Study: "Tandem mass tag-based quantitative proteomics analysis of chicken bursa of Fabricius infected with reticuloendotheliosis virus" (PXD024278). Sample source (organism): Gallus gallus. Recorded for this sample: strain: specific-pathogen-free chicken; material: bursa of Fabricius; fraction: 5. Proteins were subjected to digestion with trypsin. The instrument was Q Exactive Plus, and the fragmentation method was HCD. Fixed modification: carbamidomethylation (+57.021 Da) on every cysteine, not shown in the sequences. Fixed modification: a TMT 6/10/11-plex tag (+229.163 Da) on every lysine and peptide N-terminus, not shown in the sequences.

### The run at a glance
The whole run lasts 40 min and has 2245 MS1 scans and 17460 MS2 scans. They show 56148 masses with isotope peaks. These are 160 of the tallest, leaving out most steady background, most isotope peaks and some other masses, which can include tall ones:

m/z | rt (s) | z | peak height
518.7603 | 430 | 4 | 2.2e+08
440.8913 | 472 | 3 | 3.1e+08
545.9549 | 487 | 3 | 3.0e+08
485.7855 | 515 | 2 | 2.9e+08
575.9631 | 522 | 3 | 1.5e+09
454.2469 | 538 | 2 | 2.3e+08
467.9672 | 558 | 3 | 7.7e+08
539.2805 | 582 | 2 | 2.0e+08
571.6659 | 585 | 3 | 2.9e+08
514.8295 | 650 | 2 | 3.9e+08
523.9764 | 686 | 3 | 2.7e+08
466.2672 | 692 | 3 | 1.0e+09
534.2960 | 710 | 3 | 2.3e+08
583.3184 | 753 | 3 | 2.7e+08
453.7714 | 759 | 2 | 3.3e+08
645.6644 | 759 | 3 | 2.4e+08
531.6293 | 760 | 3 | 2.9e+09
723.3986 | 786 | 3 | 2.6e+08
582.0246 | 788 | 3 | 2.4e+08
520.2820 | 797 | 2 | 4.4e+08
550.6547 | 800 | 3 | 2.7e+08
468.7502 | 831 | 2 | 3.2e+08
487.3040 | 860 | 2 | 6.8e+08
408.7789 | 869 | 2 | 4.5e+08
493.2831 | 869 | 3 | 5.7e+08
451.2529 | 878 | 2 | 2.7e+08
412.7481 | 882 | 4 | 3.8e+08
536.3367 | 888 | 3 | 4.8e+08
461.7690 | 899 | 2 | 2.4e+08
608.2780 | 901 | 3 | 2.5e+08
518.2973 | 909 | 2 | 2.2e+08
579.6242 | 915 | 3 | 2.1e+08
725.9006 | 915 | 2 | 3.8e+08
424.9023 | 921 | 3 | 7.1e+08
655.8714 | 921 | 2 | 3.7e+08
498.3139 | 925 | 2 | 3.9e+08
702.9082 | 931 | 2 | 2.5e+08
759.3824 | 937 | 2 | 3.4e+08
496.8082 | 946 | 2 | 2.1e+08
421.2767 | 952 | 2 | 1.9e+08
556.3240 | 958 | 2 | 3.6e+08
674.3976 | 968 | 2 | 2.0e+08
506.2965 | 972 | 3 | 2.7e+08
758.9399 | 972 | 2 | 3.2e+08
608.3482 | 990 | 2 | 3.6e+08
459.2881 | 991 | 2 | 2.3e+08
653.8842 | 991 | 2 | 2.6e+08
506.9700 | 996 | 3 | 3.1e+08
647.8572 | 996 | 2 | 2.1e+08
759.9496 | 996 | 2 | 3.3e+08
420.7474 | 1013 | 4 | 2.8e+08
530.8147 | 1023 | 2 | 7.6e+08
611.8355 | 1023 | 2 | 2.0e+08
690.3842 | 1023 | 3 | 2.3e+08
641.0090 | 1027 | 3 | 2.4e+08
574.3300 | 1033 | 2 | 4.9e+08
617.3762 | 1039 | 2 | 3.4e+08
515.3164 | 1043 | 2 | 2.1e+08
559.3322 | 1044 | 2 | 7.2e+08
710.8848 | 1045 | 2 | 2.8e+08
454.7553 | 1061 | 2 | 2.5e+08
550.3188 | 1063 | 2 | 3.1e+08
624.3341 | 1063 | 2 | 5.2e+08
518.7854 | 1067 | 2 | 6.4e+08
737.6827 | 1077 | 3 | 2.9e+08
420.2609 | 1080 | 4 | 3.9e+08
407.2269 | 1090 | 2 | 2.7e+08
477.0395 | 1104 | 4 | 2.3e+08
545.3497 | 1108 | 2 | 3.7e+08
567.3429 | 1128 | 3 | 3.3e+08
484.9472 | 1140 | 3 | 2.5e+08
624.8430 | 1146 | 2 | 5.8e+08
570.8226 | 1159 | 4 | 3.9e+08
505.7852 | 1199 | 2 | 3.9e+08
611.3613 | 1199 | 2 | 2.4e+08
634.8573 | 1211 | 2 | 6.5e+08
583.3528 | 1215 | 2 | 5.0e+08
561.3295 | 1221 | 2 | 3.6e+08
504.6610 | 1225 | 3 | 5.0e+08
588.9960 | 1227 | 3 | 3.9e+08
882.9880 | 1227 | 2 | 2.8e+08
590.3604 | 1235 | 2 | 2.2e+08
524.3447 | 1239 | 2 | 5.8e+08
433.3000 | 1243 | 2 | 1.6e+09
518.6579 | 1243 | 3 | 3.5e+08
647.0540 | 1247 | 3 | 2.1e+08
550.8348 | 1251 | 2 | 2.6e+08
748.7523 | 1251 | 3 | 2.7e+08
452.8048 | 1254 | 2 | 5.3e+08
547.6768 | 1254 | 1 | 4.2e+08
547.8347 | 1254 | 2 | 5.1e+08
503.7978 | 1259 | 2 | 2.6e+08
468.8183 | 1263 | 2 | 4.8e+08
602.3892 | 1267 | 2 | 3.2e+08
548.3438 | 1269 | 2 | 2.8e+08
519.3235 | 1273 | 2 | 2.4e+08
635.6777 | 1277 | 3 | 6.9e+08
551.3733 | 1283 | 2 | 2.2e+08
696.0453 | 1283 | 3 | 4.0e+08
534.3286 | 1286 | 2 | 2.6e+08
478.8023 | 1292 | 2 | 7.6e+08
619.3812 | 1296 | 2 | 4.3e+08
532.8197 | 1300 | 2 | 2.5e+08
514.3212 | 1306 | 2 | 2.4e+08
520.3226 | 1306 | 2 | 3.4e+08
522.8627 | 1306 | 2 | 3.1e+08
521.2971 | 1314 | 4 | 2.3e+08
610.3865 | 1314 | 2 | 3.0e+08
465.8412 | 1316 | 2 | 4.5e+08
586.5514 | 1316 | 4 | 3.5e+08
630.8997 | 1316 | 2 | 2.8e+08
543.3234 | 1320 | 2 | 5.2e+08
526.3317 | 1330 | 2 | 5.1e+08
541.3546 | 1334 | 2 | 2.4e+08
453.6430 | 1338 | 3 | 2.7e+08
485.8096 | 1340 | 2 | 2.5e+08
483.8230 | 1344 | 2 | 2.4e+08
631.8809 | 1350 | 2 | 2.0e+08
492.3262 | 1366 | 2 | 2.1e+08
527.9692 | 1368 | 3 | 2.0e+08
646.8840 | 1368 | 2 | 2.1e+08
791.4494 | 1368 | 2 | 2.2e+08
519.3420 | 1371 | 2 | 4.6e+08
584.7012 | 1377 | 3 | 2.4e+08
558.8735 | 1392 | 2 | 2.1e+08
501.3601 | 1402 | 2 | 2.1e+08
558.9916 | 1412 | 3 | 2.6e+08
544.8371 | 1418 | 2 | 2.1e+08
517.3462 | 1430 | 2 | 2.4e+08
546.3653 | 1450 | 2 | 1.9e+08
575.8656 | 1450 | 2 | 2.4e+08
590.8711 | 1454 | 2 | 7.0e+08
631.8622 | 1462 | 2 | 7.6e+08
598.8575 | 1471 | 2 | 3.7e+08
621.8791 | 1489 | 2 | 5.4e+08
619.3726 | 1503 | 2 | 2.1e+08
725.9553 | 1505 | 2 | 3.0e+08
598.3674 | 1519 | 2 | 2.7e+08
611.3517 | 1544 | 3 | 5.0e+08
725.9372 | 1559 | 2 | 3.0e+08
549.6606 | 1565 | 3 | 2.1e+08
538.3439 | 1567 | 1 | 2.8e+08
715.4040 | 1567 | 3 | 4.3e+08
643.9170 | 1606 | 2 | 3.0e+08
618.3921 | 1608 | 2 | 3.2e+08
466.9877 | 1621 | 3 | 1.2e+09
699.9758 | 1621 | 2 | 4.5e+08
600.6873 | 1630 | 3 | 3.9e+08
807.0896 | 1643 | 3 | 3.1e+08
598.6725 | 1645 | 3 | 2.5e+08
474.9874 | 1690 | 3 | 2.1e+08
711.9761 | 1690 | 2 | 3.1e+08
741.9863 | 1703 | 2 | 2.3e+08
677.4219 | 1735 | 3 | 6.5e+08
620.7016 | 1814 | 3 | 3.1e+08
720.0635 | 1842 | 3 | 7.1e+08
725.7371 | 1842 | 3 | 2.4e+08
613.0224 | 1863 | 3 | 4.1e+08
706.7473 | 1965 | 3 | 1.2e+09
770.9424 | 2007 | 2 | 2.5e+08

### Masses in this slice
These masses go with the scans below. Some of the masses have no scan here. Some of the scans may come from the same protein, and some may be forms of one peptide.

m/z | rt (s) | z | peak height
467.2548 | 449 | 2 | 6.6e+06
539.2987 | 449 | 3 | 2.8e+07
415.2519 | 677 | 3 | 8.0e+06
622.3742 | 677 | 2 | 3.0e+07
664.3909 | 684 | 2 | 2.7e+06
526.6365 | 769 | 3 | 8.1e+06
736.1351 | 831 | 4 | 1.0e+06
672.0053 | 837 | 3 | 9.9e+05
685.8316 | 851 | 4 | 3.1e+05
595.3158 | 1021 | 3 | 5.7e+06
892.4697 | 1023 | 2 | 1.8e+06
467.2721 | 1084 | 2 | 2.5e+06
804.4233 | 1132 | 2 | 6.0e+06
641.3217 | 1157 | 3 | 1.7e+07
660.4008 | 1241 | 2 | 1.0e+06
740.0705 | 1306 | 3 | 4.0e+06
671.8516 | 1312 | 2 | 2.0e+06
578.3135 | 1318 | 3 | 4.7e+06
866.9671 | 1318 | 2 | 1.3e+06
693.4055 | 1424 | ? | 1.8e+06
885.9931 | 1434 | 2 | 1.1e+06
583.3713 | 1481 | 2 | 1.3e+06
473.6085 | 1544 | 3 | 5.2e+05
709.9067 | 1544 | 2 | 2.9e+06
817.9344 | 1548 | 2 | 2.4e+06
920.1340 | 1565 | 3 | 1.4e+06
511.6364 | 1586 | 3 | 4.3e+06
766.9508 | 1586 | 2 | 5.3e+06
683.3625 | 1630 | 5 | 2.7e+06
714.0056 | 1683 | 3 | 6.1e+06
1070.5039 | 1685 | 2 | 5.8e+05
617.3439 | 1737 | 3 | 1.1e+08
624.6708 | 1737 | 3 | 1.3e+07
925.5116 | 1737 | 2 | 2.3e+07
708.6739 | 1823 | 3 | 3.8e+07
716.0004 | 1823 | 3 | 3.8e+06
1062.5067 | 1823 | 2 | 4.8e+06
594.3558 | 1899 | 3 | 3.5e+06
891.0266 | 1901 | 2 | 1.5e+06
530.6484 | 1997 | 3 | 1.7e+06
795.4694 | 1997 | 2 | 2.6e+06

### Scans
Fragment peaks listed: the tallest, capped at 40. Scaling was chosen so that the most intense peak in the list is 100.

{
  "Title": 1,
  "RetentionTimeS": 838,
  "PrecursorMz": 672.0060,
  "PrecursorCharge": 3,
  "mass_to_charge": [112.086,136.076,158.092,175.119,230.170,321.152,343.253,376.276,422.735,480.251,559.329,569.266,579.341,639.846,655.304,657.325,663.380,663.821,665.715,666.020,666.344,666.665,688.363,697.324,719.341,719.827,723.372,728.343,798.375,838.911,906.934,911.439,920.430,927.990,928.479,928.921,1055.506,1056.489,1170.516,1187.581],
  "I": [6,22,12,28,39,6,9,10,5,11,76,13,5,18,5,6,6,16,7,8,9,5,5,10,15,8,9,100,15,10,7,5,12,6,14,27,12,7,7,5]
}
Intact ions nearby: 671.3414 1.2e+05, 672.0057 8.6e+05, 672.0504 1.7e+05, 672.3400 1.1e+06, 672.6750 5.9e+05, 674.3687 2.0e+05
ID: LTDERDGSLTQSSGYR
Assignment confidence: 0.99
Explained peaks: immonium R-NH3 (112.086) | immonium Y (136.076) | y1-NH3 (158.092) | y1 (175.119) | tag ion (230.170) | y2-NH3 (321.152) | b1 (343.253) | b5 2+ (422.735) | b6 2+ (480.251) | b3 (559.329) | y5 (569.266) | y12-NH3 2+ (655.304) | y12 2+ (663.821) | b4 (688.363) | y6 (697.324) | y13-H2O 2+ (719.341) | y13-NH3 2+ (719.827) | b11 2+ (723.372) | y13 2+ (728.343) | y7 (798.375) | b14 2+ (838.911) | b15-H2O 2+ (911.439) | y10 (1055.506)

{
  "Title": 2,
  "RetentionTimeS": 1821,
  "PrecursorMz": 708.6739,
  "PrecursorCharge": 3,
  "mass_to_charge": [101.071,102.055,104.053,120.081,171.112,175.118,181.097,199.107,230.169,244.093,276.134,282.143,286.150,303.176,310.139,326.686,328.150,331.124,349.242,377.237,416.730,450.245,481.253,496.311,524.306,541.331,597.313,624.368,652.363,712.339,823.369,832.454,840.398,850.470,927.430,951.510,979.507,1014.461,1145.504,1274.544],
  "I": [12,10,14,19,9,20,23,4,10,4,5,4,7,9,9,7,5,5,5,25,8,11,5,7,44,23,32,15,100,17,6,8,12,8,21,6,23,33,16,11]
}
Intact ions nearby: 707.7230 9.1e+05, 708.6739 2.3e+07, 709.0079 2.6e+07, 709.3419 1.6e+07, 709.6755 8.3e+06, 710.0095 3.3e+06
ID: FFQPTEMSSQDFFQR
Assignment confidence: 0.99
Explained peaks: immonium Q (101.071) | immonium E (102.055) | immonium M (104.053) | immonium F (120.081) | internal PT-CO (171.112) | y1 (175.118) | internal PT-H2O (181.097) | internal PT (199.107) | tag ion (230.169) | internal QD (244.093) | internal FQ (276.134) | y2-NH3 (286.150) | y2 (303.176) | internal PTE-H2O (310.139) | internal PTE (328.150) | internal SQD (331.124) | a1 (349.242) | b1 (377.237) | y3 (450.245) | a2 (496.311) | b2 (524.306) | y4 (597.313) | a3 (624.368) | b3 (652.363) | y5 (712.339) | y6-NH3 (823.369) | b5-H2O (832.454) | y6 (840.398) | b5 (850.470) | y7 (927.430) | a6 (951.510) | b6 (979.507) | y8 (1014.461) | y9 (1145.504) | y10 (1274.544)

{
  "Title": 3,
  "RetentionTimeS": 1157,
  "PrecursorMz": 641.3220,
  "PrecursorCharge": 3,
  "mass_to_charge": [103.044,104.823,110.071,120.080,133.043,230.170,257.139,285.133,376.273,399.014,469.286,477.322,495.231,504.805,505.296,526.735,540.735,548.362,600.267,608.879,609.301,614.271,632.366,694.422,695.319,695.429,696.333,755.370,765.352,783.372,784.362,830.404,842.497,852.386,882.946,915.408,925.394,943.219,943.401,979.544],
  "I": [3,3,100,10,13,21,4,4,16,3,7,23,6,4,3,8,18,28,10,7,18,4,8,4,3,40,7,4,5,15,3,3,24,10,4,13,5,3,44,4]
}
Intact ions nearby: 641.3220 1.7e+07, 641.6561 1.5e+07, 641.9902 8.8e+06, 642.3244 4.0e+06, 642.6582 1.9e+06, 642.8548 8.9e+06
ID: TYDSSCHFFATK
Assignment confidence: 0.99
Explained peaks: immonium H (110.071) | immonium F (120.080) | immonium C(cam) (133.043) | tag ion (230.170) | internal HF-CO (257.139) | internal HF (285.133) | y1 (376.273) | y2 (477.322) | b7 2+ (540.735) | y3 (548.362) | b3 (609.301) | b8 2+ (614.271) | y4 (695.429) | b4 (696.333) | b5-H2O (765.352) | b5 (783.372) | y5 (842.497) | a6 (915.408) | b6-H2O (925.394) | b6 (943.401) | y6 (979.544)

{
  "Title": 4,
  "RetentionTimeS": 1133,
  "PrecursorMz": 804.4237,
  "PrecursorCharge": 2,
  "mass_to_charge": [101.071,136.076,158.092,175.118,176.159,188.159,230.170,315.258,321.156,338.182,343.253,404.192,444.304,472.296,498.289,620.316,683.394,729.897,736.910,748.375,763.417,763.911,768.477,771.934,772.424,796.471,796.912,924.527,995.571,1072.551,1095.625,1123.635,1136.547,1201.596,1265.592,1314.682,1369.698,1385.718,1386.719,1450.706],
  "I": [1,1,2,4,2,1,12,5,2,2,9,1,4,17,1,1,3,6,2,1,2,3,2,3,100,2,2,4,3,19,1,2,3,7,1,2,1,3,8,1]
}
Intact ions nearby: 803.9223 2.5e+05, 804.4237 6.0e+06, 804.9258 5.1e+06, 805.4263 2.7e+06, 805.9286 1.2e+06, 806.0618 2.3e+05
ID: LEPNLQAQM[Oxidation]YR
Assignment confidence: 0.99
Explained peaks: immonium Q (101.071) | immonium Y (136.076) | y1-NH3 (158.092) | y1 (175.118) | tag ion (230.170) | a1 (315.258) | y2-NH3 (321.156) | y2 (338.182) | b1 (343.253) | a2 (444.304) | b2 (472.296) | y5-CH4SO (620.316) | b4 (683.394) | y6-CH4SO (748.375) | a5 (768.477) | parent-CH4SO 2+ (772.424) | b5 (796.471) | b6 (924.527) | b7 (995.571) | y9-CH4SO (1072.551) | b8 (1123.635) | y9 (1136.547) | y10-CH4SO (1201.596) | y10 (1265.592)

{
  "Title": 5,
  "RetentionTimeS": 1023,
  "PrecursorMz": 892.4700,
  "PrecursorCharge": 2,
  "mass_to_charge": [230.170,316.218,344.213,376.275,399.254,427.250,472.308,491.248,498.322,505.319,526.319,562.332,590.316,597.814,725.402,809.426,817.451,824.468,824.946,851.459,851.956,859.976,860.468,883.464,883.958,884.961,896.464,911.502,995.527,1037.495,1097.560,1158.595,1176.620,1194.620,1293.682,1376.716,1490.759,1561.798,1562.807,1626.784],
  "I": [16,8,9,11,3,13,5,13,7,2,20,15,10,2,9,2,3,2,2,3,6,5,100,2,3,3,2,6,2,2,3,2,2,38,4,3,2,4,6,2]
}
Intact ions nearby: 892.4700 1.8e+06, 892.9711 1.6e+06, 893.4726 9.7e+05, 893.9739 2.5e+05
ID: NM[Oxidation]VPGESVYGEK
Assignment confidence: 0.99
Explained peaks: tag ion (230.170) | a1 (316.218) | b1 (344.213) | y1 (376.275) | b2-CH4SO (427.250) | b2 (491.248) | y2 (505.319) | b3-CH4SO (526.319) | b3 (590.316) | y9 2+ (597.814) | y4 (725.402) | y5 (824.468) | parent-CH4SO 2+ (860.468) | parent-H2O 2+ (883.464) | parent-NH3 2+ (883.958) | b7-CH4SO (896.464) | y6 (911.502) | y8 (1097.560) | b9-CH4SO (1158.595) | y9 (1194.620) | y10 (1293.682) | y11-CH4SO (1376.716)

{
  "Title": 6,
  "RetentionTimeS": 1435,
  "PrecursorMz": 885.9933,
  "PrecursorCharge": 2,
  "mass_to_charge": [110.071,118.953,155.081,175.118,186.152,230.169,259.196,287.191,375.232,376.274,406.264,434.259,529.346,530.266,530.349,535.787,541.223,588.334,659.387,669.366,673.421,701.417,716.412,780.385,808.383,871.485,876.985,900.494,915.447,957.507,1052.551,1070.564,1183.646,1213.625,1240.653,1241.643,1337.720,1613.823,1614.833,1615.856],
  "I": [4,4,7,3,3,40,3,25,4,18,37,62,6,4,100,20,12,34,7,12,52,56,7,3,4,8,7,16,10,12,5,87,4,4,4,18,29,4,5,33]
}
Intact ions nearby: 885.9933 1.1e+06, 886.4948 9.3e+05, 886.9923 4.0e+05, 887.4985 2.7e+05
ID: GFPGLP[Oxidation]GPSGEPGK
Assignment confidence: 0.75
Runners-up: none of these (0.25)
Explained peaks: internal PG (155.081) | tag ion (230.169) | a1 (259.196) | b1 (287.191) | y1 (376.274) | a2 (406.264) | b2 (434.259) | y3 (530.349) | y9 2+ (535.787) | internal P[Oxidation]GPSGE (541.223) | b4 (588.334) | y4 (659.387) | y12 2+ (669.366) | a5 (673.421) | b5 (701.417) | y5 (716.412) | b7 (871.485) | parent-H2O 2+ (876.985) | y7 (900.494) | y9-H2O (1052.551) | y9 (1070.564) | y10 (1183.646) | b11 (1241.643) | y12 (1337.720)

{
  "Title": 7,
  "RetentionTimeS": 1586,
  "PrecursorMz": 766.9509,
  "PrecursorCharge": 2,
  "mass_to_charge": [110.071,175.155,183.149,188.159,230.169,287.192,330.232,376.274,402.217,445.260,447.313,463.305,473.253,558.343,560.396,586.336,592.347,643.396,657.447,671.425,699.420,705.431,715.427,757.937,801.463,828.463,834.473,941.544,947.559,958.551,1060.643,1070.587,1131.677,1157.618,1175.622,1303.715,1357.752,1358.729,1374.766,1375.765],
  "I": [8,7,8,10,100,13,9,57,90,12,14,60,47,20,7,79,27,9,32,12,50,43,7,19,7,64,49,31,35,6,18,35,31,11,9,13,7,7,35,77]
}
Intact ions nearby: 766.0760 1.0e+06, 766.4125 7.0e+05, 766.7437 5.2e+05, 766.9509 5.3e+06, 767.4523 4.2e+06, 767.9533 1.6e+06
ID: GDALIELESK
Assignment confidence: 0.99
Explained peaks: tag ion (230.169) | b1 (287.192) | y1 (376.274) | b2 (402.217) | a3 (445.260) | y2 (463.305) | b3 (473.253) | a4 (558.343) | b4 (586.336) | y3 (592.347) | a5 (671.425) | b5 (699.420) | y4 (705.431) | parent-H2O 2+ (757.937) | b6 (828.463) | y5 (834.473) | b7 (941.544) | y6 (947.559) | y7 (1060.643) | b8 (1070.587) | y8 (1131.677) | b9 (1157.618)

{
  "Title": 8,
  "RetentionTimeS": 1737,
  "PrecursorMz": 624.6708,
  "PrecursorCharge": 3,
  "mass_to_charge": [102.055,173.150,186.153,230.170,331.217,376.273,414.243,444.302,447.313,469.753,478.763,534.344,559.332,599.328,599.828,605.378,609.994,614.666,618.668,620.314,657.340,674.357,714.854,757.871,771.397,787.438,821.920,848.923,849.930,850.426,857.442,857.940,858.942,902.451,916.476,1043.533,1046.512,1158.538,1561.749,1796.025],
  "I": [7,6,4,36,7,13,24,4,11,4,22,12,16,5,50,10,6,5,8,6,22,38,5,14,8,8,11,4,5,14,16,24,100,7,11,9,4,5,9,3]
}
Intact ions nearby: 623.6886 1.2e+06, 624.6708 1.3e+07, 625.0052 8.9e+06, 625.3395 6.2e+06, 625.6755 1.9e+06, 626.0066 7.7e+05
ID: TIDDLEESLASAK plus a sodium ion in place of a proton (+21.982 Da), site not determined
Assignment confidence: 0.90
Explained peaks: immonium E (102.055) | tag ion (230.170) | b1 (331.217) | y1 (376.273) | b2 (444.302) | y2 (447.313) | y7 2+ (478.763) | y3 (534.344) | b3 (559.332) | y9 2+ (599.828) | y4 (605.378) | parent-H2O 3+ (618.668) | y10 2+ (657.340) | b4 (674.357) | y11 2+ (714.854) | y12 2+ (771.397) | b5 (787.438) | b6 (916.476)

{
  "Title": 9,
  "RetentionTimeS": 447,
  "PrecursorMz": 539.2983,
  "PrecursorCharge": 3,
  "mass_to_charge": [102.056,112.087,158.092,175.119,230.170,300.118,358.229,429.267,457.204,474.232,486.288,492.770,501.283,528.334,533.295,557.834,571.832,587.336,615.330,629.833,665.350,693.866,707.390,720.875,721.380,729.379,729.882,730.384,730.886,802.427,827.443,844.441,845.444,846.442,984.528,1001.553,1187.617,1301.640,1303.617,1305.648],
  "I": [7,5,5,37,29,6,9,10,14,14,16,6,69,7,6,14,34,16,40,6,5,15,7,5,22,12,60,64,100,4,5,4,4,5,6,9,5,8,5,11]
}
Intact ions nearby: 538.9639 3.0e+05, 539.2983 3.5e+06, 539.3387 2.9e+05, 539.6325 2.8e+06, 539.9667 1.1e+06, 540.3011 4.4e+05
ID: GAAGEP[Oxidation]GKP[Oxidation]GER
Assignment confidence: 0.75
Runners-up: none of these (0.25)
Explained peaks: immonium E (102.056) | immonium R-NH3 (112.087) | y1-NH3 (158.092) | y1 (175.119) | tag ion (230.170) | internal GEP[Oxidation] (300.118) | b2 (358.229) | b3 (429.267) | y4-NH3 (457.204) | y4 (474.232) | b4 (486.288) | y7-NH3 2+ (492.770) | y7 2+ (501.283) | internal P[Oxidation]GK (528.334) | parent-H2O 3+ (533.295) | b8 2+ (571.832) | a5 (587.336) | b5 (615.330) | y10 2+ (629.833) | y11 2+ (665.350) | internal P[Oxidation]GKP[Oxidation]GE (827.443) | y7-NH3 (984.528) | y7 (1001.553) | y9 (1187.617)

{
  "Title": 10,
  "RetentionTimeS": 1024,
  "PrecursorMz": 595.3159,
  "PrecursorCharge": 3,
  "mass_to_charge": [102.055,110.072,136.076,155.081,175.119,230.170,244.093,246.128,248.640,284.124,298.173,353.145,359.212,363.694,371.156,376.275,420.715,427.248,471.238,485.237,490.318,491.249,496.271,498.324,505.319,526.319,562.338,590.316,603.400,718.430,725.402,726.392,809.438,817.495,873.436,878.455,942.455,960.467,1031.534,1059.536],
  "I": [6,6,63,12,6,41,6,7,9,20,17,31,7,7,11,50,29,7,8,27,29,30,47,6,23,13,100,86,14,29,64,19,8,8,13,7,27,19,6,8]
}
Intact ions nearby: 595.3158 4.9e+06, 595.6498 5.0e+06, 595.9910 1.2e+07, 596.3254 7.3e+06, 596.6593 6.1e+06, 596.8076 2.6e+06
Same neutral mass as scan 5, in a different charge state and at about the same time. Recurring here: scan 5's b2, b3, y1, y2 and y4.
ID: NM[Oxidation]VPGESVYGEK
Assignment confidence: 0.99
Explained peaks: immonium E (102.055) | immonium Y (136.076) | internal PG (155.081) | tag ion (230.170) | internal PGE (284.124) | internal PGES (371.156) | y1 (376.275) | b2-CH4SO (427.248) | b2 (491.249) | y2 (505.319) | b3-CH4SO (526.319) | y3 (562.338) | b3 (590.316) | y4 (725.402) | b6-CH4SO (809.438) | b6 (873.436) | b7-H2O (942.455) | b7 (960.467) | a8 (1031.534) | b8 (1059.536)

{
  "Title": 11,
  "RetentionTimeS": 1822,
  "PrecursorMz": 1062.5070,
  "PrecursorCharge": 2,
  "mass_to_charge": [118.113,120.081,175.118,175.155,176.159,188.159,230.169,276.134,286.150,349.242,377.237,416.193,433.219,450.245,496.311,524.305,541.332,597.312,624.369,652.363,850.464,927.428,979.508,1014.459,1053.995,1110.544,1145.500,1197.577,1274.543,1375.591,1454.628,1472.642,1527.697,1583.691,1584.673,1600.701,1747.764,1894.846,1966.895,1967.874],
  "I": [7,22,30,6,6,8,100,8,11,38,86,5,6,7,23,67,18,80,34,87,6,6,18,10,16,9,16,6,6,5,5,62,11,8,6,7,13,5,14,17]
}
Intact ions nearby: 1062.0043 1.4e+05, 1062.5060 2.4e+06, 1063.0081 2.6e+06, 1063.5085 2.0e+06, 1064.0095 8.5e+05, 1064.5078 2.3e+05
The same neutral mass as scan 2, at another charge and at about the same time. Recurring here: that scan's b6, y1, y3, y4, y7, y8, y9 and y10.
ID: FFQPTEMSSQDFFQR
Assignment confidence: 0.99
Explained peaks: immonium F (120.081) | y1 (175.118) | tag ion (230.169) | internal FQ (276.134) | y2-NH3 (286.150) | a1 (349.242) | b1 (377.237) | y3-NH3 (433.219) | y3 (450.245) | a2 (496.311) | b2 (524.305) | y4 (597.312) | a3 (624.369) | b3 (652.363) | b5 (850.464) | y7 (927.428) | b6 (979.508) | y8 (1014.459) | parent-NH3 2+ (1053.995) | b7 (1110.544) | y9 (1145.500) | b8 (1197.577) | y10 (1274.543) | y11 (1375.591) | y12-H2O (1454.628) | y12 (1472.642) | b11 (1527.697) | y13 (1600.701) | y14 (1747.764)

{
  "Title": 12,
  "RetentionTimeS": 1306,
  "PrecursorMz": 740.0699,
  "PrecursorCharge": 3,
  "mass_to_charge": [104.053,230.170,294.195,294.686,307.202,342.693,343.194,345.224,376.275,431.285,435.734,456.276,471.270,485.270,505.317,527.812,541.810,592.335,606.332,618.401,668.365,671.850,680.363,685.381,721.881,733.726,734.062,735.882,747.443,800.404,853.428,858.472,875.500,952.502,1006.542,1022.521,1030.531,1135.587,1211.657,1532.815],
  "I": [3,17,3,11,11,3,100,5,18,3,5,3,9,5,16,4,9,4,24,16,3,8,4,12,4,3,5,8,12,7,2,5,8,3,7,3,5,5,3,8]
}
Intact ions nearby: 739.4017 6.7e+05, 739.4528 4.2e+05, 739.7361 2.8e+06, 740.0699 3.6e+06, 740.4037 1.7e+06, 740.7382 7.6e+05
ID: SRPN[Deamidated]GQVLEMQELEK as its M+1 isotope
Assignment confidence: 0.90
Explained peaks: immonium M (104.053) | tag ion (230.170) | b4 2+ (343.194) | y1 (376.275) | b6 2+ (435.734) | b2-NH3 (456.276) | b7 2+ (485.270) | y2 (505.317) | b8 2+ (541.810) | b9 2+ (606.332) | y3 (618.401) | b10 2+ (671.850) | b4 (685.381) | parent-H2O 3+ (733.726) | parent-NH3 3+ (734.062) | b11 2+ (735.882) | y4 (747.443) | b12 2+ (800.404) | b6-NH3 (853.428) | y5-NH3 (858.472) | y5 (875.500) | b7-NH3 (952.502) | y6 (1006.542) | y7 (1135.587) | b9 (1211.657) | y11 (1532.815)

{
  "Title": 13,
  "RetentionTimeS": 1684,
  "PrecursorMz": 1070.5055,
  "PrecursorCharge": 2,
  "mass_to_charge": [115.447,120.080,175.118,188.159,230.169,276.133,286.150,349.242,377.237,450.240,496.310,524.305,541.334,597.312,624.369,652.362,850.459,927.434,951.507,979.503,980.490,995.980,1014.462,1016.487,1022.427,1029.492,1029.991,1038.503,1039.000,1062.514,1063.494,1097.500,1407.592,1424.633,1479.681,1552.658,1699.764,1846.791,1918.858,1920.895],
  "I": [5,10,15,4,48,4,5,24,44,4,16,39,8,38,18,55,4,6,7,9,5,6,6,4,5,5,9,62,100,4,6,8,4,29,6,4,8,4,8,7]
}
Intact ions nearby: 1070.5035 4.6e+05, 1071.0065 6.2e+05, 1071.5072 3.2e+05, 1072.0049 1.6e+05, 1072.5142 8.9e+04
Compared with scan 2, the neutral mass is about 16.00 Da heavier. Shared peaks include that scan's b3, b5, b6, y1, y3, y4, y7 and y8.
ID: FFQPTEM[Oxidation]SSQDFFQR
Assignment confidence: 0.99
Explained peaks: immonium F (120.080) | y1 (175.118) | tag ion (230.169) | internal FQ (276.133) | y2-NH3 (286.150) | a1 (349.242) | b1 (377.237) | y3 (450.240) | a2 (496.310) | b2 (524.305) | y4 (597.312) | a3 (624.369) | b3 (652.362) | b5 (850.459) | y7 (927.434) | a6 (951.507) | b6 (979.503) | y8 (1014.462) | parent-CH4SO 2+ (1038.503) | parent-CH4SO 2+ 13C (1039.000) | y9-CH4SO (1097.500) | y12-CH4SO (1424.633) | b11-CH4SO (1479.681) | y14-CH4SO (1699.764)

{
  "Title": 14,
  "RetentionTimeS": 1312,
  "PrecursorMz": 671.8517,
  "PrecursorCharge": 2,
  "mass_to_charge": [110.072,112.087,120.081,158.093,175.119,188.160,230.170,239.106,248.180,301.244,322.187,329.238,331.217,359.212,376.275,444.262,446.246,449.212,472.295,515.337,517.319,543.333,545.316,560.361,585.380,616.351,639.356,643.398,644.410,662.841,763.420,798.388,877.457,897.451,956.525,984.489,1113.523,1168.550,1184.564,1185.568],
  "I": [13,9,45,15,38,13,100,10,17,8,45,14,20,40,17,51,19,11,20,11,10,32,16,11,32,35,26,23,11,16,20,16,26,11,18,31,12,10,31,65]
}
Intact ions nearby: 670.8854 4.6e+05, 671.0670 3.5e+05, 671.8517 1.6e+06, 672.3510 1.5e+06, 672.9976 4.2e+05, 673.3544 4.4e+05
ID: ESVAFNFGSR
Assignment confidence: 0.99
Explained peaks: immonium R-NH3 (112.087) | immonium F (120.081) | y1-NH3 (158.093) | y1 (175.119) | tag ion (230.170) | a1 (331.217) | b1 (359.212) | b2 (446.246) | y4-NH3 (449.212) | a3 (517.319) | b3 (545.316) | b4 (616.351) | parent-H2O 2+ (662.841) | b5 (763.420) | y7 (798.388) | b6 (877.457) | y8 (897.451) | y9 (984.489)

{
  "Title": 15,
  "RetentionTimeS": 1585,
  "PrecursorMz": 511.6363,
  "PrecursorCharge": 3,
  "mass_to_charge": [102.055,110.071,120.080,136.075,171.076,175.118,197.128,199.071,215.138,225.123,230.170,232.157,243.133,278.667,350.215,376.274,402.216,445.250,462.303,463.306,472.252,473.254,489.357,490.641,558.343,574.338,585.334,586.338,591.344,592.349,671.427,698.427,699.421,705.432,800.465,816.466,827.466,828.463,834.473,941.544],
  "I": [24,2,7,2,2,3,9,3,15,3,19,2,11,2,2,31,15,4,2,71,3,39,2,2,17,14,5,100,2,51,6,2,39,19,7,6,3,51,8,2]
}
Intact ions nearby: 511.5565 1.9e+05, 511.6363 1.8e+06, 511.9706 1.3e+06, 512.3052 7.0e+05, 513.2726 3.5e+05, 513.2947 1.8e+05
The same neutral mass as scan 7, in a different charge state and at about the same time. Recurring here: that scan's b5, b6, b7, y1, y2, y3, y4 and y5.
ID: GDALIELESK
Assignment confidence: 0.99
Explained peaks: immonium E (102.055) | internal IE-CO (215.138) | internal IE-H2O (225.123) | tag ion (230.170) | y2 2+ (232.157) | internal IE (243.133) | y1 (376.274) | b2 (402.216) | y2 (463.306) | b3 (473.254) | a4 (558.343) | y3-H2O (574.338) | b4 (586.338) | y3 (592.349) | a5 (671.427) | b5 (699.421) | y4 (705.432) | a6 (800.465) | y5-H2O (816.466) | b6 (828.463) | y5 (834.473) | b7 (941.544)

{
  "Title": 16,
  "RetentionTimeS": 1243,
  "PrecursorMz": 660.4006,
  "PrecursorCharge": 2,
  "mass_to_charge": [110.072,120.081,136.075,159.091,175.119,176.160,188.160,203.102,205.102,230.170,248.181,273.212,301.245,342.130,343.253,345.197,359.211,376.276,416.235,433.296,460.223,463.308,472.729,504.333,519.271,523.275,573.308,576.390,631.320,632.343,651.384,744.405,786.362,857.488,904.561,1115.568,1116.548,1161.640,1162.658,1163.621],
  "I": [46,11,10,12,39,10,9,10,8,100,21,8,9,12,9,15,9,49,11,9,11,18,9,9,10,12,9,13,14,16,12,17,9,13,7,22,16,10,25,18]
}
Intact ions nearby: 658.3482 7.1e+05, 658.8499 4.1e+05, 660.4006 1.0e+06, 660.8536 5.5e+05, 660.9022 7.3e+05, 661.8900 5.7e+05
ID: DASQLLSK
Assignment confidence: 0.99
Explained peaks: tag ion (230.170) | b1 (345.197) | y1 (376.276) | b2 (416.235) | y2 (463.308) | y3 (576.390) | b4 (631.320) | parent-H2O 2+ (651.384) | b5 (744.405) | b6 (857.488) | y6 (904.561)

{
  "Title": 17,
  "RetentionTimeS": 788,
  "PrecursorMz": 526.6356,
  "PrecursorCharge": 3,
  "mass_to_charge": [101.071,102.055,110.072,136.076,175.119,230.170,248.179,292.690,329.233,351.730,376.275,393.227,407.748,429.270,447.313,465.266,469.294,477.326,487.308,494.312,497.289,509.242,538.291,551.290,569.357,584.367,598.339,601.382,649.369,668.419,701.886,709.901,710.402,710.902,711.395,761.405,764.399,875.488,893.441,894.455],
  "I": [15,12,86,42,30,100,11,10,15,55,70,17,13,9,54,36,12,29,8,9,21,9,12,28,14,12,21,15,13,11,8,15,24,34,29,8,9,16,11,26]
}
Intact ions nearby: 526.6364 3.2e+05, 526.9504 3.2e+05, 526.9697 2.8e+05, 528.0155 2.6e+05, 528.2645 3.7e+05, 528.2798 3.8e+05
ID: RISVEDGDTK
Assignment confidence: 0.98
Explained peaks: immonium E (102.055) | tag ion (230.170) | y1 (376.275) | b5 2+ (407.748) | b6 2+ (465.266) | y2 (477.326) | b8 2+ (551.290) | b3-NH3 (569.357) | y4 (649.369) | y5 (764.399) | y6 (893.441)

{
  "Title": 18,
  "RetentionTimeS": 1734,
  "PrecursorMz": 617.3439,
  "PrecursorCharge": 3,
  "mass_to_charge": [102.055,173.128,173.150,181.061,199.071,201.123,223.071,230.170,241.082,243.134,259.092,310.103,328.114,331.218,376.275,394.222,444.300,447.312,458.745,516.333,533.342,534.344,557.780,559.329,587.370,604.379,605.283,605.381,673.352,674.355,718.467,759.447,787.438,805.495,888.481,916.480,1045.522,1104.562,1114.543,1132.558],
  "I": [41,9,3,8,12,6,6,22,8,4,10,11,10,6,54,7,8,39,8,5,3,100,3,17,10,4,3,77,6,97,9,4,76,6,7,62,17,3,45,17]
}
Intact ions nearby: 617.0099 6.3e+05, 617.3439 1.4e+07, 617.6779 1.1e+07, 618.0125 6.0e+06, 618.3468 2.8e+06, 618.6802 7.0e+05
Relative to scan 8, this peptide measures about 21.98 Da lighter. The peaks in common include scan 8's b3, b4, b5, b6, y1, y2, y3 and y4.
ID: TIDDLEESLASAK
Assignment confidence: 0.99
Explained peaks: immonium E (102.055) | internal SL-CO (173.128) | internal SL (201.123) | tag ion (230.170) | internal EE-H2O (241.082) | internal LE (243.134) | internal EE (259.092) | b1 (331.218) | y1 (376.275) | b2 (444.300) | y2 (447.312) | y3-H2O (516.333) | y3 (534.344) | b3 (559.329) | y4-H2O (587.370) | y4 (605.381) | b4 (674.355) | y5 (718.467) | a5 (759.447) | b5 (787.438) | y6 (805.495) | a6 (888.481) | b6 (916.480) | b7 (1045.522) | a8 (1104.562) | b8-H2O (1114.543) | b8 (1132.558)

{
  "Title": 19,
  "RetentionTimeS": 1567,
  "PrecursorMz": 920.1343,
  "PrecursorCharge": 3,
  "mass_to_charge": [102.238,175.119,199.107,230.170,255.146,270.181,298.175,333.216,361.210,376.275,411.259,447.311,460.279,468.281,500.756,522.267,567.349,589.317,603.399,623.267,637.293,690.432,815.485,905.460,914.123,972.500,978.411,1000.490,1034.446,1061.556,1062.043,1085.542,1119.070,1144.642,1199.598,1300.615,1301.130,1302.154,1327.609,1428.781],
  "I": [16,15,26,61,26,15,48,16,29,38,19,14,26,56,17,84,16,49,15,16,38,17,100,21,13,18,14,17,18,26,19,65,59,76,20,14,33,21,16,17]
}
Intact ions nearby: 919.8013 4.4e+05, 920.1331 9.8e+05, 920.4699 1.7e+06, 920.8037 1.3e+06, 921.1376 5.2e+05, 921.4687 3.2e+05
ID: MVEPENAITVTPLRPEDDYSPR
Assignment confidence: 0.90
Explained peaks: y1 (175.119) | internal TP (199.107) | tag ion (230.170) | y2-NH3 (255.146) | internal VTP (298.175) | a1 (333.216) | b1 (361.210) | internal VTPL (411.259) | b2 (460.279) | y4 (522.267) | b3 (589.317) | y5 (637.293) | y17 2+ (972.500) | y8 (978.411) | b7 (1000.490) | b17 2+ (1061.556) | y19 2+ (1085.542) | b18 2+ (1119.070) | y21 2+ (1199.598)

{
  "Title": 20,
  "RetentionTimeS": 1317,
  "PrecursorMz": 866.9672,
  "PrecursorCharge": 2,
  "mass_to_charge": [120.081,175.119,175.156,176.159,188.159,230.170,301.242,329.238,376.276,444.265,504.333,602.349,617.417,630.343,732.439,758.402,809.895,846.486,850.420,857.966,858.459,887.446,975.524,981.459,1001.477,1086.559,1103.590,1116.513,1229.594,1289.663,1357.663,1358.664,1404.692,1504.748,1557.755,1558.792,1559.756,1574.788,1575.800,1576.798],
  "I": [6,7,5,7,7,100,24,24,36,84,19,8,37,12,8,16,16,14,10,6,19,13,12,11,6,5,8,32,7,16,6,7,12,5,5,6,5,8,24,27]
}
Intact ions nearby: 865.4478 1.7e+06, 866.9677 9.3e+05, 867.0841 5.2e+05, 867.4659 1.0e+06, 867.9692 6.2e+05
ID: VDWQENDLQK
Assignment confidence: 0.99
Explained peaks: tag ion (230.170) | a1 (301.242) | b1 (329.238) | y1 (376.276) | b2 (444.265) | y2 (504.333) | a3 (602.349) | y3 (617.417) | b3 (630.343) | y4 (732.439) | b4 (758.402) | y5 (846.486) | parent-H2O 2+ (857.966) | parent-NH3 2+ (858.459) | b5 (887.446) | y6 (975.524) | b6 (1001.477) | y7-NH3 (1086.559) | y7 (1103.590) | b7 (1116.513) | b8 (1229.594) | y8 (1289.663) | b9 (1357.663) | b9 13C (1358.664) | y9 (1404.692)

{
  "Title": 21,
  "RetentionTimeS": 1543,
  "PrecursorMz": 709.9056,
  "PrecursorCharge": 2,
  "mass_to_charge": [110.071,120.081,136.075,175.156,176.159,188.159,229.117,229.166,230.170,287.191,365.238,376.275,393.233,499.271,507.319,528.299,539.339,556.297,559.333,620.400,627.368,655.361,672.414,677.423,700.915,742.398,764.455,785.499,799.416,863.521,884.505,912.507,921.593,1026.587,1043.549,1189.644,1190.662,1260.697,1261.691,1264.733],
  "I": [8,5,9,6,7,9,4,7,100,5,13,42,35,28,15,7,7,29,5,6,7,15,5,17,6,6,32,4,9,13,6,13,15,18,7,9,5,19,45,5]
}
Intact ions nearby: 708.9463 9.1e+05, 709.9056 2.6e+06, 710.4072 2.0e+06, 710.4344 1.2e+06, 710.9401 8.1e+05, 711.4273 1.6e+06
ID: YYVSGLMK
Assignment confidence: 0.90
Explained peaks: immonium Y (136.075) | tag ion (230.170) | a1 (365.238) | y1 (376.275) | b1 (393.233) | y2 (507.319) | a2 (528.299) | b2 (556.297) | y3 (620.400) | a3 (627.368) | b3 (655.361) | y4 (677.423) | b4 (742.398) | y5 (764.455) | b5 (799.416) | y6 (863.521) | a6 (884.505) | b6 (912.507) | y7 (1026.587) | b7 (1043.549)

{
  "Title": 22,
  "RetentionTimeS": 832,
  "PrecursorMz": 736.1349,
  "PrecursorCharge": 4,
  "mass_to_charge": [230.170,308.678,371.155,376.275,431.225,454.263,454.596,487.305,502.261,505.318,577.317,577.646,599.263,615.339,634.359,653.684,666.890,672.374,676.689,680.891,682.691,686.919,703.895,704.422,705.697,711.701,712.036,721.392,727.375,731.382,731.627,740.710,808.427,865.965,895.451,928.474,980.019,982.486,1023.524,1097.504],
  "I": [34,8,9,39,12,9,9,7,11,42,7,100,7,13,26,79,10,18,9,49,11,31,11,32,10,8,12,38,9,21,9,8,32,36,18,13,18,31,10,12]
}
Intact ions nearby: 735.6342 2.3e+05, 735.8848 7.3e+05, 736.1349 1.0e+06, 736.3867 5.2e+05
ID: RSEVCAAKPGTDLN[Deamidated]SSSSEEK as its M+1 isotope
Assignment confidence: 0.90
Explained peaks: tag ion (230.170) | y3-H2O 2+ (308.678) | internal PGTD (371.155) | y1 (376.275) | b5 2+ (431.225) | b8 3+ (454.263) | b8 3+ 13C (454.596) | y2-H2O (487.305) | b7 2+ (502.261) | y2 (505.318) | b12 3+ (577.646) | internal PGTDLN[Deamidated] (599.263) | b13 3+ (615.339) | y3 (634.359) | b14 3+ (653.684) | b8-NH3 2+ (672.374) | b8 2+ (680.891) | b15 3+ (682.691) | b16 3+ (711.701) | b16 3+ 13C (712.036) | y4 (721.392) | parent-H2O 4+ (731.382) | parent-NH3 4+ (731.627) | b17 3+ (740.710) | y5 (808.427) | b12 2+ (865.965) | y6 (895.451) | b14 2+ (980.019) | y7 (982.486) | y8 (1097.504)

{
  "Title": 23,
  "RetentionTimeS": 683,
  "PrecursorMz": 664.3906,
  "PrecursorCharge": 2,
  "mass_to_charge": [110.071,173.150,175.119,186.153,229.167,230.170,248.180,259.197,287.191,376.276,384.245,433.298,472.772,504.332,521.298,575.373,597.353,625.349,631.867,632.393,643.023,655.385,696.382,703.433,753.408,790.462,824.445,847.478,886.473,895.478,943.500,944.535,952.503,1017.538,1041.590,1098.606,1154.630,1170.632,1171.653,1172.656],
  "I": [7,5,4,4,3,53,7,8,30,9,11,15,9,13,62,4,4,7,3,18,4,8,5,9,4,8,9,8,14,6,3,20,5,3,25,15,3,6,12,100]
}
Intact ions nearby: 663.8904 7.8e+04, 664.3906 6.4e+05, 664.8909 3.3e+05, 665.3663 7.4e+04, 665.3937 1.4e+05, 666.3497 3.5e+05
ID: GPPGSAGAAGK
Assignment confidence: 0.99
Explained peaks: tag ion (230.170) | a1 (259.197) | b1 (287.191) | y1 (376.276) | b2 (384.245) | y2 (433.298) | y9 2+ (472.772) | y3 (504.332) | y10 2+ (521.298) | y4 (575.373) | a5 (597.353) | b5 (625.349) | y5 (632.393) | parent-H2O 2+ (655.385) | b6 (696.382) | y6 (703.433) | b7 (753.408) | y7 (790.462) | b8 (824.445) | y8 (847.478) | b9 (895.478) | y9 (944.535) | b10 (952.503) | y10 (1041.590)

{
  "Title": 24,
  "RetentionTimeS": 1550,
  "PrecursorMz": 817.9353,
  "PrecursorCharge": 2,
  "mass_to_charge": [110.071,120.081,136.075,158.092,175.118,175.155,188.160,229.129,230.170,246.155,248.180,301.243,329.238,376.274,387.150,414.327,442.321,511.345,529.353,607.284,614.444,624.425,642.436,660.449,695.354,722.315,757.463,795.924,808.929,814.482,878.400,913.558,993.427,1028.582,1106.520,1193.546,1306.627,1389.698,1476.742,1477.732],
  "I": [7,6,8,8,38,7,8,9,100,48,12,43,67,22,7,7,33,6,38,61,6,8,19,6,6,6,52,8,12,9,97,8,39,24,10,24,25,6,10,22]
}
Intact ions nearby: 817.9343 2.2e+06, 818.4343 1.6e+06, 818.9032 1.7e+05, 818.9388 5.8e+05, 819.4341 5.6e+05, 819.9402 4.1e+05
ID: VISIN[Deamidated]GVDMTEAR
Assignment confidence: 0.99
Explained peaks: y1-NH3 (158.092) | y1 (175.118) | y2-NH3 (229.129) | tag ion (230.170) | y2 (246.155) | a1 (301.243) | b1 (329.238) | internal N[Deamidated]GVD (387.150) | a2 (414.327) | b2 (442.321) | b3-H2O (511.345) | b3 (529.353) | y5 (607.284) | a4 (614.444) | b4-H2O (624.425) | b4 (642.436) | y6 (722.315) | b5 (757.463) | parent-H2O 2+ (808.929) | b6 (814.482) | y8 (878.400) | b7 (913.558) | y9 (993.427) | b8 (1028.582) | y10 (1106.520) | y11 (1193.546) | y12 (1306.627) | b11 (1389.698)

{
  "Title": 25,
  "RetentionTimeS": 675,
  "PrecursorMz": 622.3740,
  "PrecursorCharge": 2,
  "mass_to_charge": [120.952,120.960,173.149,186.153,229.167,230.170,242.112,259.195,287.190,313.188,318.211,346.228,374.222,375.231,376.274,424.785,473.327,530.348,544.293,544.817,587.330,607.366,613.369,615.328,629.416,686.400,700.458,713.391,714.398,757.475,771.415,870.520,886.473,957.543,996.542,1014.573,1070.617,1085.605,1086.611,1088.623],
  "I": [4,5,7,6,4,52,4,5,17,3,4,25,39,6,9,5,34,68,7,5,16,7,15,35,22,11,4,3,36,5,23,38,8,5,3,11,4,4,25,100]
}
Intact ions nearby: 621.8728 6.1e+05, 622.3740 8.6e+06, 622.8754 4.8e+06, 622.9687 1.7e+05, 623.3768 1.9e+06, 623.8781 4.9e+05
ID: GSP[Oxidation]GAVGPK
Assignment confidence: 0.90
Explained peaks: tag ion (230.170) | internal P[Oxidation]GA (242.112) | a1 (259.195) | b1 (287.190) | a2 (346.228) | b2 (374.222) | y1 (376.274) | y2 (473.327) | y3 (530.348) | b4 (544.293) | a5 (587.330) | parent-H2O 2+ (613.369) | b5 (615.328) | y4 (629.416) | a6 (686.400) | y5 (700.458) | b6 (714.398) | y6 (757.475) | b7 (771.415) | y7 (870.520)

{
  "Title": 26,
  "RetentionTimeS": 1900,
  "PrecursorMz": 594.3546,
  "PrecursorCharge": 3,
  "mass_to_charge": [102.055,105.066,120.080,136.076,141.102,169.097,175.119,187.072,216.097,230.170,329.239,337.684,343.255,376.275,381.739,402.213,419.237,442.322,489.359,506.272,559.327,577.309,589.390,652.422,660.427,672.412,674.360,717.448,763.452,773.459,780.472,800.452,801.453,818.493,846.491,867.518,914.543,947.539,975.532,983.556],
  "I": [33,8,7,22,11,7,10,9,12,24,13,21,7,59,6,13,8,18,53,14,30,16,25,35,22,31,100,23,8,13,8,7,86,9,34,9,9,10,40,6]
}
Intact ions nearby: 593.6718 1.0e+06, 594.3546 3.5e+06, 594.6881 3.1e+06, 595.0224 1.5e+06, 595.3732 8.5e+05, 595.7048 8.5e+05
ID: LSELEISQYLK
Assignment confidence: 0.99
Explained peaks: immonium E (102.055) | immonium Y (136.076) | internal SQ (216.097) | tag ion (230.170) | b1 (343.255) | y1 (376.275) | y2 (489.359) | b3 (559.327) | y3 (652.422) | b4 (672.412) | y4-NH3 (763.452) | a5 (773.459) | y4 (780.472) | b5 (801.453) | y5 (867.518) | b6 (914.543) | b7-H2O (983.556)

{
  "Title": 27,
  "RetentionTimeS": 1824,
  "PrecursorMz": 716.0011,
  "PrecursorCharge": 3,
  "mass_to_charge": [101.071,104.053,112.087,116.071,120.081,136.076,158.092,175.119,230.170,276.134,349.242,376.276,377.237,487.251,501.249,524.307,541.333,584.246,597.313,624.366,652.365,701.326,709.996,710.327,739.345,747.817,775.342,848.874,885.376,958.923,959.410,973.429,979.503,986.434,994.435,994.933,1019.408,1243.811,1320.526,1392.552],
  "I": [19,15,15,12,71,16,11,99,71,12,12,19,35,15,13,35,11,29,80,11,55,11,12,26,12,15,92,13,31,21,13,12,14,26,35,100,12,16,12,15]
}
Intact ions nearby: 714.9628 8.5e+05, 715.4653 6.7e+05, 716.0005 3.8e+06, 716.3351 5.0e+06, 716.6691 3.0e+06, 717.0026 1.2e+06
ID: not identified

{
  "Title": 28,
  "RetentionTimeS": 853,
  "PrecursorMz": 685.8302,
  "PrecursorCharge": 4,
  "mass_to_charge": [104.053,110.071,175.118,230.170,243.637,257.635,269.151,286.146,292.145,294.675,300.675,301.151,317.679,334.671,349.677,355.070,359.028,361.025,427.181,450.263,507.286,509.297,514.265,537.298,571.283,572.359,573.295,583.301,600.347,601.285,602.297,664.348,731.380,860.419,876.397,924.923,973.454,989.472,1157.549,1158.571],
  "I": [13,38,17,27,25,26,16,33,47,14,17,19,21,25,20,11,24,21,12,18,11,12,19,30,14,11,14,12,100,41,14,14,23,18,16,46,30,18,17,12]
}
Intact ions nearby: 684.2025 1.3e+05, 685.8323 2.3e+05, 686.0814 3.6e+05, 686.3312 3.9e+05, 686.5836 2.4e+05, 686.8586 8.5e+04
ID: M[Oxidation]HSPPPPPSHGESPAEEMPSLQR
Assignment confidence: 0.99
Explained peaks: immonium M (104.053) | immonium H (110.071) | y1 (175.118) | tag ion (230.170) | y4-NH3 2+ (243.637) | b2 2+ (257.635) | y2-NH3 (286.146) | b3-H2O 2+ (292.145) | y5 2+ (300.675) | b3 2+ (301.151) | b4 2+ (349.677) | internal PAEE (427.181) | b2-CH4SO (450.263) | b2 (514.265) | b3-CH4SO (537.298) | a3 (573.295) | y5 (600.347) | b3 (601.285) | y6 (731.380) | y7 (860.419) | y16 2+ (876.397) | y17 2+ (924.923) | y18 2+ (973.454) | y8 (989.472) | y10 (1157.549)

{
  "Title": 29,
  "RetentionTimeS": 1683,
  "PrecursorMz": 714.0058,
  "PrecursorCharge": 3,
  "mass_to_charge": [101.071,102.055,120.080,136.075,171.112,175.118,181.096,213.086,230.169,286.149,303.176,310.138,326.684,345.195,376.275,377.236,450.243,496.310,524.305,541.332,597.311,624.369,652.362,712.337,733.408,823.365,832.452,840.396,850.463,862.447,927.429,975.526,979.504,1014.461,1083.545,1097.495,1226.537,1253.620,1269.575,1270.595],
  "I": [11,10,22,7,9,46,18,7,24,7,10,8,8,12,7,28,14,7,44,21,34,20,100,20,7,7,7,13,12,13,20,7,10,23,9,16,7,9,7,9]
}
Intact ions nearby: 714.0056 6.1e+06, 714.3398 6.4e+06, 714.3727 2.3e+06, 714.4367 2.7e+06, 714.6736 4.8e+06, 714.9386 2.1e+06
The same neutral mass as scan 13, in a different charge state and at about the same time. The peaks in common include that scan's b3, b5, b6, y1, y3, y4, y7 and y8.
ID: FFQPTEM[Oxidation]SSQDFFQR
Assignment confidence: 0.99
Explained peaks: immonium Q (101.071) | immonium E (102.055) | immonium F (120.080) | y1 (175.118) | tag ion (230.169) | y2-NH3 (286.149) | y2 (303.176) | b1 (377.236) | y3 (450.243) | a2 (496.310) | b2 (524.305) | y4 (597.311) | a3 (624.369) | b3 (652.362) | y5 (712.337) | y6-NH3 (823.365) | b5-H2O (832.452) | y6 (840.396) | b5 (850.463) | y7 (927.429) | b6 (979.504) | y8 (1014.461) | y9-CH4SO (1097.495) | y10-CH4SO (1226.537)
Likely interfering peptide: DIFQEIYDR (2+), giving b4 (733.408) | b5 (862.447) | b6 (975.526) | y8 (1083.545) | b8 (1253.620)

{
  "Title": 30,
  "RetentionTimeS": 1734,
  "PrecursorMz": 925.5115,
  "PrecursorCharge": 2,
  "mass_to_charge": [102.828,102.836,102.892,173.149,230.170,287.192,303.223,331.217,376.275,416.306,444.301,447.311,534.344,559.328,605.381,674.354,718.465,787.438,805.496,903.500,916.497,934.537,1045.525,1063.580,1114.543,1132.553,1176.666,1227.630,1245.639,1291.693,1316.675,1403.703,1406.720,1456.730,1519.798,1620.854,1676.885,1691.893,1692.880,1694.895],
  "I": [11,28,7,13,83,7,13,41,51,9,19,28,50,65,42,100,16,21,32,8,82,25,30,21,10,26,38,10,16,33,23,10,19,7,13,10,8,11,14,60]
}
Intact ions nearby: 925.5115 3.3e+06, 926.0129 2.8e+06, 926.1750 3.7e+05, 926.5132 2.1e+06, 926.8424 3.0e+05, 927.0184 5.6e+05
Same neutral mass as scan 18, at another charge and at about the same time. The peaks in common include scan 18's b7, b8, y1, y2, y3, y4, y5 and y6.
ID: TIDDLEESLASAK
Assignment confidence: 0.99
Explained peaks: tag ion (230.170) | a1 (303.223) | b1 (331.217) | y1 (376.275) | a2 (416.306) | b2 (444.301) | y2 (447.311) | y3 (534.344) | b3 (559.328) | y4 (605.381) | b4 (674.354) | y5 (718.465) | b5 (787.438) | y6 (805.496) | y7 (934.537) | b7 (1045.525) | y8 (1063.580) | b8-H2O (1114.543) | b8 (1132.553) | y9 (1176.666) | b9-H2O (1227.630) | b9 (1245.639) | y10 (1291.693) | b10 (1316.675) | b11 (1403.703) | y11 (1406.720) | b12-H2O (1456.730) | y12 (1519.798)

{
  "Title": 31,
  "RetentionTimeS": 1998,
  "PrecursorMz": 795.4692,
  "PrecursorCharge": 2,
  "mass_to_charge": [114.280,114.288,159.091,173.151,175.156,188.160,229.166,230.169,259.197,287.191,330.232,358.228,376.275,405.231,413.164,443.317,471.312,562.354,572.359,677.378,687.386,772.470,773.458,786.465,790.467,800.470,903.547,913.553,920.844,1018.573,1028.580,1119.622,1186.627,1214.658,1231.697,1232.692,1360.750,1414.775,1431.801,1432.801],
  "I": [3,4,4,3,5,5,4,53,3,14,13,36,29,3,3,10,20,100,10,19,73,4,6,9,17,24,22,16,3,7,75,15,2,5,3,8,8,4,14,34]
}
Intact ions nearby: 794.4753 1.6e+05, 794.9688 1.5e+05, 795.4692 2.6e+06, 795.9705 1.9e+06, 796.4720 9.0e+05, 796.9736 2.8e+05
ID: GAITDILDWK
Assignment confidence: 0.99
Explained peaks: immonium W (159.091) | tag ion (230.169) | a1 (259.197) | b1 (287.191) | a2 (330.232) | b2 (358.228) | y1 (376.275) | a3 (443.317) | b3 (471.312) | y2 (562.354) | b4 (572.359) | y3 (677.378) | b5 (687.386) | a6 (772.470) | parent-H2O 2+ (786.465) | y4 (790.467) | b6 (800.470) | y5 (903.547) | b7 (913.553) | y6 (1018.573) | b8 (1028.580) | y7 (1119.622) | b9 (1214.658)

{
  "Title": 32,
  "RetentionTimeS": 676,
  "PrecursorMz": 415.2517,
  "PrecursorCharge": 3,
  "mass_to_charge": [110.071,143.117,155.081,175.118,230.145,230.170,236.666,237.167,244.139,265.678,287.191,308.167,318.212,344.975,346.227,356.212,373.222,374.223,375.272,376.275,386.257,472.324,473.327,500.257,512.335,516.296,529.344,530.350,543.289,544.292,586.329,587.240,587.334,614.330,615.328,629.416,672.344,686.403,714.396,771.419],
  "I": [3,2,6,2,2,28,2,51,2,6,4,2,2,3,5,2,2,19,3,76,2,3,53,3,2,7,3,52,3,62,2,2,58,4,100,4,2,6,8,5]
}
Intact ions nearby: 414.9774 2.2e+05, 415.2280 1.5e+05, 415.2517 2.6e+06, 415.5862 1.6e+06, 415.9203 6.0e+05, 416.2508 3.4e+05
Same neutral mass as scan 25, at another charge and at about the same time. Recurring here: that scan's b4, b5, b6, b7, y1, y2, y3 and y4.
ID: GSP[Oxidation]GAVGPK
Assignment confidence: 0.75
Runners-up: none of these (0.25)
Explained peaks: internal GP (155.081) | tag ion (230.170) | y2 2+ (237.167) | y3 2+ (265.678) | b1 (287.191) | a2 (346.227) | b2-H2O (356.212) | b2 (374.223) | y1 (376.275) | y2 (473.327) | y3-H2O (512.335) | a4 (516.296) | y3 (530.350) | b4 (544.292) | a5 (587.334) | b5 (615.328) | y4 (629.416) | a6 (686.403) | b6 (714.396) | b7 (771.419)

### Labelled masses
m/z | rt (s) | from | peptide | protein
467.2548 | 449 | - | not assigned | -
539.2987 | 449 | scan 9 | GAAGEP[Oxidation]GKP[Oxidation]GER (uncertain) | COL1A1, if the peptide is right
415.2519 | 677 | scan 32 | GSP[Oxidation]GAVGPK (uncertain) | COL1A1, if the peptide is right
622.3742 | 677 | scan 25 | GSP[Oxidation]GAVGPK | COL1A1
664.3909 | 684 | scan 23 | GPPGSAGAAGK | COL1A1
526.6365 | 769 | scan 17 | RISVEDGDTK | rRNA 2'-O-methyltransferase fibrillarin (A0A8V0X119)
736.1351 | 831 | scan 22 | RSEVCAAKPGTDLN[Deamidated]SSSSEEK as its M+1 isotope | SCRIB
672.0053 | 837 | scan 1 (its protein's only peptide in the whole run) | LTDERDGSLTQSSGYR | FYN (rests on one peptide)
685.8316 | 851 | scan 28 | M[Oxidation]HSPPPPPSHGESPAEEMPSLQR | SCRIB
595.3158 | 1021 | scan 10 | NM[Oxidation]VPGESVYGEK | rRNA 2'-O-methyltransferase fibrillarin (A0A8V0X119)
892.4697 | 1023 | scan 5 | NM[Oxidation]VPGESVYGEK | rRNA 2'-O-methyltransferase fibrillarin (A0A8V0X119)
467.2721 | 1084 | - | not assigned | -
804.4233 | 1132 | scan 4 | LEPNLQAQM[Oxidation]YR | AP-2 complex subunit alpha (Q5F3T4)
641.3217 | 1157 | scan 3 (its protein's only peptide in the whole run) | TYDSSCHFFATK | SPARC (rests on one peptide)
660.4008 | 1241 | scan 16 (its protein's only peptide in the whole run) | DASQLLSK | LAMA1 (rests on one peptide)
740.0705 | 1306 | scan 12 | SRPN[Deamidated]GQVLEMQELEK as its M+1 isotope | SCRIB
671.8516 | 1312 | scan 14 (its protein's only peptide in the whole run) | ESVAFNFGSR | RNF123 (rests on one peptide)
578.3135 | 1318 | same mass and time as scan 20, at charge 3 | VDWQENDLQK | ACAC
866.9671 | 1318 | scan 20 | VDWQENDLQK | ACAC
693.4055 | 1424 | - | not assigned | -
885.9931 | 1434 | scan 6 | GFPGLP[Oxidation]GPSGEPGK (uncertain) | COL1A1 (or a close relative), if the peptide is right
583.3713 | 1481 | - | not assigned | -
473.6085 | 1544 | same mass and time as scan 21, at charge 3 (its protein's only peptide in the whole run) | YYVSGLMK | APMAP (rests on one peptide)
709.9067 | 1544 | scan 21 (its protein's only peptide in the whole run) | YYVSGLMK | APMAP (rests on one peptide)
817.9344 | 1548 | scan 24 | VISIN[Deamidated]GVDMTEAR | SCRIB
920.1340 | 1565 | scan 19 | MVEPENAITVTPLRPEDDYSPR | SCRIB
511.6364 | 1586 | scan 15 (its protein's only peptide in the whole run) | GDALIELESK | GRSF1 (rests on one peptide)
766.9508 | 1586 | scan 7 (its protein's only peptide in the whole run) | GDALIELESK | GRSF1 (rests on one peptide)
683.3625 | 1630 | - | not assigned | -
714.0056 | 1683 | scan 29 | FFQPTEM[Oxidation]SSQDFFQR | AP-2 complex subunit alpha (Q5F3T4)
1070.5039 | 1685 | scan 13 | FFQPTEM[Oxidation]SSQDFFQR | AP-2 complex subunit alpha (Q5F3T4)
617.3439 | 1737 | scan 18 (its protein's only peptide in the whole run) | TIDDLEESLASAK | TPM2 (rests on one peptide)
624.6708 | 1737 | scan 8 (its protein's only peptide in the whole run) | TIDDLEESLASAK with a sodium ion in place of a proton (+21.982 Da); the site is not settled | TPM2 (rests on one peptide)
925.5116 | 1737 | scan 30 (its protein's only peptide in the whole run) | TIDDLEESLASAK | TPM2 (rests on one peptide)
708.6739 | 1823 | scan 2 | FFQPTEMSSQDFFQR | AP-2 complex subunit alpha (Q5F3T4)
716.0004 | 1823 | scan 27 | not assigned | -
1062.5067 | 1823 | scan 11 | FFQPTEMSSQDFFQR | AP-2 complex subunit alpha (Q5F3T4)
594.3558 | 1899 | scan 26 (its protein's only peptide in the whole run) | LSELEISQYLK | FKBP7 (rests on one peptide)
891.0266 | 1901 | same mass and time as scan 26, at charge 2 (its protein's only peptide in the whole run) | LSELEISQYLK | FKBP7 (rests on one peptide)
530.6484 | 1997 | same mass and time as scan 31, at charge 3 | GAITDILDWK | ACAC
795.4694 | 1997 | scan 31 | GAITDILDWK | ACAC

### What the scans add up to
- Scans 2, 4, 11, 13 and 29: 2 peptides of AP-2 complex subunit alpha (RCJMB04_7j8, Q5F3T4). These scans cover residues 825-839 and 906-916 of its 938 residues.
- Scans 5, 10 and 17: 2 peptides of rRNA 2'-O-methyltransferase fibrillarin (A0A8V0X119). These scans cover residues 72-93 of its 232 residues.
- Scans 12, 19, 22, 24 and 28: 5 peptides of Protein scribble homolog (SCRIB, A0A8V0XTC7). These scans cover residues 491-511, 546-560, 804-825, 900-912 and 952-974 of its 1894 residues.
- Scans 20 and 31: 2 peptides of Acetyl-CoA carboxylase (ACAC, P11029). These scans cover residues 267-276 and 2177-2186 of its 2324 residues.
- Scans 23 and 25: 2 peptides of Collagen alpha-1(I) chain (COL1A1, P02457). These scans cover residues 501-509 and 1131-1141 of its 1453 residues. Scans 6, 9 and 32 may belong here too.